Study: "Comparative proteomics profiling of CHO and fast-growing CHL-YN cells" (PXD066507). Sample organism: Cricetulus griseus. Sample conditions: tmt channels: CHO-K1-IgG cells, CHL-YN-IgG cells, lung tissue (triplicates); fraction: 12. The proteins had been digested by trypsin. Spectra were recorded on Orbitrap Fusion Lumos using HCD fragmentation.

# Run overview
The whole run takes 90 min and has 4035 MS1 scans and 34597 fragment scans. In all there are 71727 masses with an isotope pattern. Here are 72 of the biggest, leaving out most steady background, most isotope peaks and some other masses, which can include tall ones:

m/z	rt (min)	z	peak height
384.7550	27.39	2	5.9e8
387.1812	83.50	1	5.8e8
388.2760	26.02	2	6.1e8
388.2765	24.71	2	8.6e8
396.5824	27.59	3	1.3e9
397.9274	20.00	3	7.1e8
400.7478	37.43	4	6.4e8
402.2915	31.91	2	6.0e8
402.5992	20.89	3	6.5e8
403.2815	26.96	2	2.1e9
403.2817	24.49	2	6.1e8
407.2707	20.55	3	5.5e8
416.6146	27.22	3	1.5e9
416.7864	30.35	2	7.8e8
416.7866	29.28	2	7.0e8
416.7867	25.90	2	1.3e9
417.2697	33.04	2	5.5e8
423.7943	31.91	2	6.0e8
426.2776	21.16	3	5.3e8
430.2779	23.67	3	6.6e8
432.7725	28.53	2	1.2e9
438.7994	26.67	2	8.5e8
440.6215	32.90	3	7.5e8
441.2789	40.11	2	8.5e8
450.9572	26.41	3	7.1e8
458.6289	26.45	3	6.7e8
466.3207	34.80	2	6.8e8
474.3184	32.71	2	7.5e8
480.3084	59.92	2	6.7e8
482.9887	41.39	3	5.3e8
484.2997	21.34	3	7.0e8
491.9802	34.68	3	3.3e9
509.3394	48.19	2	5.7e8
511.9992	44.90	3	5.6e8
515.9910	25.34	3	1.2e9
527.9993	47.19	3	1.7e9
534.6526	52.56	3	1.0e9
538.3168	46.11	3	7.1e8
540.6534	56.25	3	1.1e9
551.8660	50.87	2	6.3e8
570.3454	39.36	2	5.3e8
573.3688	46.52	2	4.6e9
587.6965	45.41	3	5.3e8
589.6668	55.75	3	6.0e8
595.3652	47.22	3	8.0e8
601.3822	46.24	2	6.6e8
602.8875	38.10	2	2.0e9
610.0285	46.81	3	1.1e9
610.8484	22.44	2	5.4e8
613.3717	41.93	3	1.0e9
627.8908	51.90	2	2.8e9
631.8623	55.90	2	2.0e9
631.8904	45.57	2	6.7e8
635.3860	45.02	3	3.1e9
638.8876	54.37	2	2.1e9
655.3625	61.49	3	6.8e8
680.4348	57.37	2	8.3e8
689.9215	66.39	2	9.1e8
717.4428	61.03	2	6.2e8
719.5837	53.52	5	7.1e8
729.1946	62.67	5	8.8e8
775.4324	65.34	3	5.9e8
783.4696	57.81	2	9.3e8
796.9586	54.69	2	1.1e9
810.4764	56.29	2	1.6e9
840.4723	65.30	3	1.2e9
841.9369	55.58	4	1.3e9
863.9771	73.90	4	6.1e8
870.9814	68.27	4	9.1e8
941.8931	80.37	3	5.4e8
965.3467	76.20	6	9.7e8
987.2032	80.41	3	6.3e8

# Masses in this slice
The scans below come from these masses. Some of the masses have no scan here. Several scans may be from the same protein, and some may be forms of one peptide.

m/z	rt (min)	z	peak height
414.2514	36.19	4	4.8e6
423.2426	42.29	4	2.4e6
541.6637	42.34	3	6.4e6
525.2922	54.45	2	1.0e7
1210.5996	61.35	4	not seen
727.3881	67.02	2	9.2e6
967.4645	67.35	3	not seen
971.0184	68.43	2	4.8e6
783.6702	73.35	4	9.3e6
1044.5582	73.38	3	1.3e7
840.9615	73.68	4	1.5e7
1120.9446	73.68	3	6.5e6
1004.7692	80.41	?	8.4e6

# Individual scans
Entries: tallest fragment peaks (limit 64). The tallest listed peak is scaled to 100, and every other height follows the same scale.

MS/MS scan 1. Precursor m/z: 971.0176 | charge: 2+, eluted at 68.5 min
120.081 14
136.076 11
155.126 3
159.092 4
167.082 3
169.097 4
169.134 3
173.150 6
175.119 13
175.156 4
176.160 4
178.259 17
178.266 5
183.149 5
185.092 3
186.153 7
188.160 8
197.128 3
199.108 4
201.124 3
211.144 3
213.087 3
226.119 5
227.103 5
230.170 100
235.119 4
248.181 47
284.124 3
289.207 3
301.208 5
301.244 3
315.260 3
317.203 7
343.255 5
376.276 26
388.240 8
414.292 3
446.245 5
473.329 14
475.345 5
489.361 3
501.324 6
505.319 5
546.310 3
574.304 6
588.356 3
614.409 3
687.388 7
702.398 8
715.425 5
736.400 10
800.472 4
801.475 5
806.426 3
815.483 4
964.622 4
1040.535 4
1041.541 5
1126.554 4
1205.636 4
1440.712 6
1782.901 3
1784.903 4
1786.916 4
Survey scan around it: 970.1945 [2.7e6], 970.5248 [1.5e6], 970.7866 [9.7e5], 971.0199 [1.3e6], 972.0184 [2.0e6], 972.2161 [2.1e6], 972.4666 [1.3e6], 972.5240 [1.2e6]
Assignments: 120.081 is immonium F, 136.076 is immonium Y, 175.119 is y1, 230.170 is intact tag, 284.124 is internal-GEP, 289.207 is a1, 317.203 is b1, 388.240 is b2, 473.329 is a3, 501.324 is b3, 588.356 is b4, 702.398 is b5, 736.400 is y6, 815.483 is b6, 1126.554 is y10, 1205.636 is b10, 1440.712 is y13
Putative peptide: [+229.1629]-SAISNLFGGEPLSYTR (high)
Source protein: Transferrin receptor protein 1 (TFRC, Q07891)

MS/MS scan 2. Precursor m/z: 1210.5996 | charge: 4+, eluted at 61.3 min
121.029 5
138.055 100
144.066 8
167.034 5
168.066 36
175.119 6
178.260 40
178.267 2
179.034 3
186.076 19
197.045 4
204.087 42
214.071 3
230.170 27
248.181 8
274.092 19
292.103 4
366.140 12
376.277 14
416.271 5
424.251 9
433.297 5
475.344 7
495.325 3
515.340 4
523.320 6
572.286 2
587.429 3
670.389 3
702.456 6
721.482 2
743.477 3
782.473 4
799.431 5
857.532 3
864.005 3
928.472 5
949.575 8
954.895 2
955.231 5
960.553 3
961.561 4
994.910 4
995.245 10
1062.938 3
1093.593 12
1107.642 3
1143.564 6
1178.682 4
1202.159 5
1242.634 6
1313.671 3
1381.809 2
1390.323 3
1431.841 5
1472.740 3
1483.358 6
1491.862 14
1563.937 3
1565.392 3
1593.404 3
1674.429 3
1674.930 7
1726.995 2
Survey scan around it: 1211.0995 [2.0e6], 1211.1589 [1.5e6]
Assignments: 138.055 is oxonium HexNAc fragment, 144.066 is oxonium HexNAc fragment, 168.066 is oxonium HexNAc-2H2O, 175.119 is y1, 186.076 is oxonium HexNAc-H2O, 204.087 is oxonium HexNAc, 230.170 is intact tag, 274.092 is oxonium NeuAc-H2O, 292.103 is oxonium NeuAc, 366.140 is oxonium HexHexNAc, 587.429 is b1, 702.456 is b2, 743.477 is y7, 782.473 is b7^2, 864.005 is b8^2, 960.553 is b4-18, 994.910 is Y1^3, 995.245 is Y1^3 iso1, 1093.593 is b5, 1390.323 is Y0^2, 1491.862 is Y1^2, 1563.937 is b7, 1593.404 is Y2^2, 1674.429 is Y3^2, 1674.930 is Y3^2 iso1, 1726.995 is b8
Putative peptide: [+229.1629]-K[+229.1629]DFEDLK[+229.1629]YPVNGSLVIVR, glycosylated (about 2060 Da of glycan, composition uncertain) (fairly high)
Source protein: Transferrin receptor protein 1 (TFRC, Q07891)

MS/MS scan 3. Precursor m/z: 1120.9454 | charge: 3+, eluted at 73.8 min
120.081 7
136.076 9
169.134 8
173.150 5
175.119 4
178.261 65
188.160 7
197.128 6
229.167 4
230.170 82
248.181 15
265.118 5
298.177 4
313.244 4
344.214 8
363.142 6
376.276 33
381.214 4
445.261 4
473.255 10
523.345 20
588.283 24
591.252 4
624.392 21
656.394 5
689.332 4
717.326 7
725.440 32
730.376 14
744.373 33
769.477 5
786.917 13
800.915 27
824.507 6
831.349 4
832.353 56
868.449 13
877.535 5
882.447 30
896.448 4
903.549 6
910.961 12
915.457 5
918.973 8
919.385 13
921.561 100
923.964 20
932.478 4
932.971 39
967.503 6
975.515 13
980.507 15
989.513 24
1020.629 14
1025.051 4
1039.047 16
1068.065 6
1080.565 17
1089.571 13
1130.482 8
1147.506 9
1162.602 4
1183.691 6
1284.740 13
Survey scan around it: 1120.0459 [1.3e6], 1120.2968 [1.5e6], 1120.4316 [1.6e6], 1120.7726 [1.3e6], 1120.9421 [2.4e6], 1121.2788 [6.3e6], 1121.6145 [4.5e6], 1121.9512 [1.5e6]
Assignments: 120.081 is immonium F, 136.076 is immonium Y, 169.134 is internal-VP-28, 197.128 is internal-VP, 230.170 is intact tag, 265.118 is internal-YT, 298.177 is internal-PVT, 344.214 is b1, 376.276 is y1, 445.261 is a2, 473.255 is b2, 523.345 is y2, 588.283 is b3, 624.392 is y3, 656.394 is internal-SPNK[+229.1629], 689.332 is a4, 717.326 is b4, 725.440 is y4, 744.373 is b9^2, 800.915 is b10^2, 824.507 is y5, 832.353 is b5, 882.447 is b11^2, 903.549 is y6-18, 919.385 is b6, 921.561 is y6, 923.964 is b12-18^2, 932.971 is b12^2, 980.507 is b13-18^2, 989.513 is b13^2, 1020.629 is y7, 1039.047 is b14^2, 1080.565 is b15-18^2, 1089.571 is b15^2, 1130.482 is b8, 1183.691 is y8, 1284.740 is y9
Putative peptide: [+229.1629]-NEDEDSPNK[+229.1629]LYTLVTYVPVTTFK[+229.1629] (high)
Source protein: Large ribosomal subunit protein eL31 (Rpl31, G3HHK3)

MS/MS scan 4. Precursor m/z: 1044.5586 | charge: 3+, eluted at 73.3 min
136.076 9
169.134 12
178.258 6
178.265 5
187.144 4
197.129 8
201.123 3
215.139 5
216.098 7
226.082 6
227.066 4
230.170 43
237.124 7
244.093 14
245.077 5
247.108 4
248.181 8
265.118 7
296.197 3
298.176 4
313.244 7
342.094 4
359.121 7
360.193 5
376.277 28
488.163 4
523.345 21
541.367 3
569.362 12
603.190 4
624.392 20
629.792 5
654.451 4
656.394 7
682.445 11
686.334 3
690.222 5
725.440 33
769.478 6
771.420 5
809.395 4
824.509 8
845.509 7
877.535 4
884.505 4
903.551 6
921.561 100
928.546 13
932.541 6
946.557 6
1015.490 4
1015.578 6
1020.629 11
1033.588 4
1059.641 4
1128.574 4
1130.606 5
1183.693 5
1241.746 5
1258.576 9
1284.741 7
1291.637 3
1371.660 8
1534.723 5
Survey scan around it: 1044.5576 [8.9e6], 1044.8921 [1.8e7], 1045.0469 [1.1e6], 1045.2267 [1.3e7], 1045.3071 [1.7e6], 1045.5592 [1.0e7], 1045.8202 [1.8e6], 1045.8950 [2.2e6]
Against scan 3, this peptide measures about 229.16 Da lighter. Shared peaks include scan 3's y2, y3, y4, y5, y6, y7, y8 and y9. Moved by the same mass: scan 3's b2 to 244.093, b3 to 359.121, b4 to 488.163, b5 to 603.190, b6 to 690.222.
Assignments: 136.076 is immonium Y, 169.134 is internal-VP-28, 187.144 is internal-TL-28, 197.129 is internal-VP, 201.123 is internal-VT, 215.139 is internal-TL, 216.098 is a2, 226.082 is b2-18, 227.066 is b2-17, 230.170 is intact tag, 237.124 is internal-YT-28, 244.093 is b2, 245.077 is internal-ED, 247.108 is internal-YT-18, 265.118 is internal-YT, 296.197 is internal-VPV, 298.176 is internal-PVT, 342.094 is b3-17, 359.121 is b3, 360.193 is internal-YVP, 376.277 is y1, 488.163 is b4, 523.345 is y2, 569.362 is internal-PNK[+229.1629], 603.190 is b5, 624.392 is y3, 629.792 is b9^2, 656.394 is internal-SPNK[+229.1629], 682.445 is internal-PNK[+229.1629]L, 686.334 is b10^2, 690.222 is b6, 725.440 is y4, 824.509 is y5, 845.509 is internal-PNK[+229.1629]LY, 903.551 is y6-18, 921.561 is y6, 928.546 is y14-18^2, 946.557 is internal-PNK[+229.1629]LYT, 1020.629 is y7, 1183.693 is y8, 1258.576 is b9, 1284.741 is y9, 1371.660 is b10, 1534.723 is b11
Putative peptide: NEDEDSPNK[+229.1629]LYTLVTYVPVTTFK[+229.1629] (high)
Source protein: Large ribosomal subunit protein eL31 (Rpl31, G3HHK3)

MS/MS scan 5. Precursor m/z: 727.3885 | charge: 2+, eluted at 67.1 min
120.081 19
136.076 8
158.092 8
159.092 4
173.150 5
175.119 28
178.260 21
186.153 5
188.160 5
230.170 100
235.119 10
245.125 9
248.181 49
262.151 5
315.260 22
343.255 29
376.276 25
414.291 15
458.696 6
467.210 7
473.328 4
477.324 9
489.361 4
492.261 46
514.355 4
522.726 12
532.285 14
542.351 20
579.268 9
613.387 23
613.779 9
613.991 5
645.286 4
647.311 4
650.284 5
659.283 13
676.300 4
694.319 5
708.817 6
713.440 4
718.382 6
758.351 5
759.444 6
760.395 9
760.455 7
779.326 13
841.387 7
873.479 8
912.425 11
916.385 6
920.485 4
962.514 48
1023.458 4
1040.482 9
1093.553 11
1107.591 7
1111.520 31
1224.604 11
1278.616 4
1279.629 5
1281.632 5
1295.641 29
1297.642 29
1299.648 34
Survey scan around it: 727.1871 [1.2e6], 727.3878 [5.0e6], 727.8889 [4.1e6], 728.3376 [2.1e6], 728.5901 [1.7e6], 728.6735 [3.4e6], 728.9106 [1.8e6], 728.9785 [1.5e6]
Assignments: 120.081 is immonium F, 158.092 is y1-17, 175.119 is y1, 230.170 is intact tag, 245.125 is y2-17, 262.151 is y2, 315.260 is a1, 343.255 is b1, 414.291 is b2, 492.261 is y4, 514.355 is a3, 542.351 is b3, 613.387 is b4, 694.319 is y6, 718.382 is precursor-18^2, 760.455 is b5, 841.387 is y7, 912.425 is y8, 962.514 is b7, 1023.458 is y9-17, 1040.482 is y9, 1093.553 is b8, 1111.520 is y10
Putative peptide: [+229.1629]-LAQAFSDMVSR (high)
Source protein: Transferrin receptor protein 1 (TFRC, Q07891)

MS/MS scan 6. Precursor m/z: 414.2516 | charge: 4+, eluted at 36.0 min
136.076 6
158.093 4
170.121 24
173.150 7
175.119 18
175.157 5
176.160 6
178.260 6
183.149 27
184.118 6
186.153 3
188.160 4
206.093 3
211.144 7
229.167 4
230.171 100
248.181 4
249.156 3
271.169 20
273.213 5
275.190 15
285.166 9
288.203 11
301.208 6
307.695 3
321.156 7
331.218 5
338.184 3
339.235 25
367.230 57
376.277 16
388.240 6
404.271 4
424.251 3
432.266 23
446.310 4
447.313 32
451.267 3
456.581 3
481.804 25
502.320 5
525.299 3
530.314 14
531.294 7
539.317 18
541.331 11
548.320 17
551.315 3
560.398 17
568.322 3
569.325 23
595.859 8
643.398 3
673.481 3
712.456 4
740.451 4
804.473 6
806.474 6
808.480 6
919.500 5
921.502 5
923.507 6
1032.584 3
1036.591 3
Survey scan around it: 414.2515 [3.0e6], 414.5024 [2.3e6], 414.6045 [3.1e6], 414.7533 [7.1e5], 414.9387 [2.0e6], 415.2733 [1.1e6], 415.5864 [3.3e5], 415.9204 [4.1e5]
Assignments: 136.076 is immonium Y, 158.093 is y1-17, 175.119 is y1, 184.118 is b1^2, 230.171 is intact tag, 321.156 is y2-17, 338.184 is y2, 339.235 is a1, 367.230 is b1, 451.267 is y3, 481.804 is y6^2, 530.314 is y7-18^2, 531.294 is y4-17, 539.317 is y7^2, 548.320 is y4, 595.859 is y8^2, 643.398 is internal-IDGK[+229.1629], 740.451 is internal-PIDGK[+229.1629]
Putative peptide: [+229.1629]-HPIDGK[+229.1629]PLYR (high)
Source protein: Transferrin receptor protein 1 (TFRC, Q07891)

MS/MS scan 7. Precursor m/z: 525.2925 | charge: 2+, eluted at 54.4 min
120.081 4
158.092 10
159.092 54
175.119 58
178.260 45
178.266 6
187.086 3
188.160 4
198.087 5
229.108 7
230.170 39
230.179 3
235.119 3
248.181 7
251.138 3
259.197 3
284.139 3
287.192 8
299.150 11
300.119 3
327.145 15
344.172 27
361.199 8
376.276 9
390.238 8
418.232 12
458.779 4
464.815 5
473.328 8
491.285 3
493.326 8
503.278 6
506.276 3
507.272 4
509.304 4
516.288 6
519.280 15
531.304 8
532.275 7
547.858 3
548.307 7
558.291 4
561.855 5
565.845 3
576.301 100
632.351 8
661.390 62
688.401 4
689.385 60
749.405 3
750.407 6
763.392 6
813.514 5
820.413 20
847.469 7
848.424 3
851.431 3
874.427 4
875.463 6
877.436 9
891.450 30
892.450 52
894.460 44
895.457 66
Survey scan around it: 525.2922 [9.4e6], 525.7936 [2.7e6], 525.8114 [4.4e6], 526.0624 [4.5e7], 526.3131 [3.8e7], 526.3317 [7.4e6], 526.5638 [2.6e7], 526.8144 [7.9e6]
Assignments: 158.092 is y1-17, 159.092 is immonium W, 175.119 is y1, 230.170 is intact tag, 259.197 is a1, 287.192 is b1, 344.172 is y2-17, 361.199 is y2, 390.238 is a2, 418.232 is b2, 491.285 is a3, 516.288 is precursor-18^2, 519.280 is b3, 531.304 is y4, 548.307 is a4, 558.291 is b4-18, 576.301 is b4, 632.351 is y5, 661.390 is a5, 689.385 is b5, 763.392 is y6, 847.469 is a6, 875.463 is b6
Putative peptide: [+229.1629]-GMTGIWR (high)
Source protein: Chloride intracellular channel protein (Clic4, A0A8C2M8T3)

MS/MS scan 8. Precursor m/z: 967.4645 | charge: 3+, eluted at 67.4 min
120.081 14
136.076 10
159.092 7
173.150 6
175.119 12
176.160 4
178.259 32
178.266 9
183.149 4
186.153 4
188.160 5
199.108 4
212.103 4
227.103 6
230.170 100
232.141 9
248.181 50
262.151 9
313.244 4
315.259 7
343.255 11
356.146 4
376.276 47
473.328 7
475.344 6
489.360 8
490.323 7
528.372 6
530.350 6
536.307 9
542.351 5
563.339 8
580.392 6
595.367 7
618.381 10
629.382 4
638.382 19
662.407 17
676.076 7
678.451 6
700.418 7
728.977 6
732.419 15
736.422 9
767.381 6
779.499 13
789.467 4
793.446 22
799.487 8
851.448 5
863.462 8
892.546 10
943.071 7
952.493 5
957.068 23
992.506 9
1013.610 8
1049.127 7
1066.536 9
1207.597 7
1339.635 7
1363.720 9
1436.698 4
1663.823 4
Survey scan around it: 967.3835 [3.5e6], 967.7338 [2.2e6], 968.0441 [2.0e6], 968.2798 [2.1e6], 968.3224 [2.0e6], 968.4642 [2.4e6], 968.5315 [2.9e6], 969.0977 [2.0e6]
Assignments: 120.081 is immonium F, 159.092 is immonium W, 230.170 is intact tag, 315.259 is a1, 343.255 is b1, 376.276 is y1, 490.323 is b2, 536.307 is y2, 618.381 is b3, 732.419 is b4, 736.422 is y4, 767.381 is y11^2, 851.448 is y5, 863.462 is b5, 952.493 is y6, 992.506 is b6, 1066.536 is y7, 1207.597 is b8, 1339.635 is y9, 1436.698 is y10
Putative peptide: [+229.1629]-LFQNMETNC[+57.0215]PPSWNTDSLC[+57.0215]K[+229.1629] (high)
Source protein: Transferrin receptor protein 1 (TFRC, Q07891)

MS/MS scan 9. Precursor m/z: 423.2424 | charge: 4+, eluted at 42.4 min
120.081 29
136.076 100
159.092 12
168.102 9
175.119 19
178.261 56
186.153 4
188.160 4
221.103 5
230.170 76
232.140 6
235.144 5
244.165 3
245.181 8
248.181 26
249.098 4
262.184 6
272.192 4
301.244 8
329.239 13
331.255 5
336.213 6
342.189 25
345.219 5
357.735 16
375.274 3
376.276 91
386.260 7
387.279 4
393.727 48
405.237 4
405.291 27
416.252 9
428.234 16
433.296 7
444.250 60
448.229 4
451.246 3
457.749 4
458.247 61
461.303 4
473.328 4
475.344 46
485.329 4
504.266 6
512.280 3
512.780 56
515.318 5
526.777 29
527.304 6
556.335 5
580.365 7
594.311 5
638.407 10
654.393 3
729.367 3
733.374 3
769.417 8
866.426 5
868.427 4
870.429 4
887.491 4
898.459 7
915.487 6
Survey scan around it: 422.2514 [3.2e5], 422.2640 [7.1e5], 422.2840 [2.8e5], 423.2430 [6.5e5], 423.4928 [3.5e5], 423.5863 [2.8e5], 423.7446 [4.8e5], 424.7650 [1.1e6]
Assignments: 136.076 is immonium Y, 159.092 is immonium W, 230.170 is intact tag, 301.244 is a1, 329.239 is b1, 336.213 is b3^2, 376.276 is y1, 393.727 is b4^2, 458.247 is b5^2, 475.344 is y2, 515.318 is b2, 526.777 is b6^2, 638.407 is y3, 654.393 is b3-17, 769.417 is b4-17, 887.491 is y5-17, 898.459 is b5-17, 915.487 is b5
Putative peptide: [+229.1629]-VWRDEHYVK[+229.1629] (high)
Source protein: Transferrin receptor protein 1 (TFRC, Q07891)

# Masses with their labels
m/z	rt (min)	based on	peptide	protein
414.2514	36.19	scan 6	[+229.1629]-HPIDGK[+229.1629]PLYR	TFRC
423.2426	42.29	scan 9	[+229.1629]-VWRDEHYVK[+229.1629]	TFRC
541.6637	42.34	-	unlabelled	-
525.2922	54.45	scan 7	[+229.1629]-GMTGIWR	Clic4
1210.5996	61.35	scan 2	[+229.1629]-K[+229.1629]DFEDLK[+229.1629]YPVNGSLVIVR, glycosylated (about 2060 Da of glycan, composition uncertain)	TFRC
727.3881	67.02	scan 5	[+229.1629]-LAQAFSDMVSR	TFRC
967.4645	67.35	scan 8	[+229.1629]-LFQNMETNC[+57.0215]PPSWNTDSLC[+57.0215]K[+229.1629]	TFRC
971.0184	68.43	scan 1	[+229.1629]-SAISNLFGGEPLSYTR	TFRC
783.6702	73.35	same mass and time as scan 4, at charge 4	NEDEDSPNK[+229.1629]LYTLVTYVPVTTFK[+229.1629]	Rpl31
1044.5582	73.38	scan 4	NEDEDSPNK[+229.1629]LYTLVTYVPVTTFK[+229.1629]	Rpl31
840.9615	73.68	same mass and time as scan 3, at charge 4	[+229.1629]-NEDEDSPNK[+229.1629]LYTLVTYVPVTTFK[+229.1629]	Rpl31
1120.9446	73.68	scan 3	[+229.1629]-NEDEDSPNK[+229.1629]LYTLVTYVPVTTFK[+229.1629]	Rpl31
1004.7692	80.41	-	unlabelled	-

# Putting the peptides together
- Scans 1, 2, 5, 6, 8 and 9: 6 peptides of Transferrin receptor protein 1 (TFRC, Q07891). These scans cover residues 7-22, 178-186, 238-255, 342-361, 426-436 and 512-521 of its 757 residues.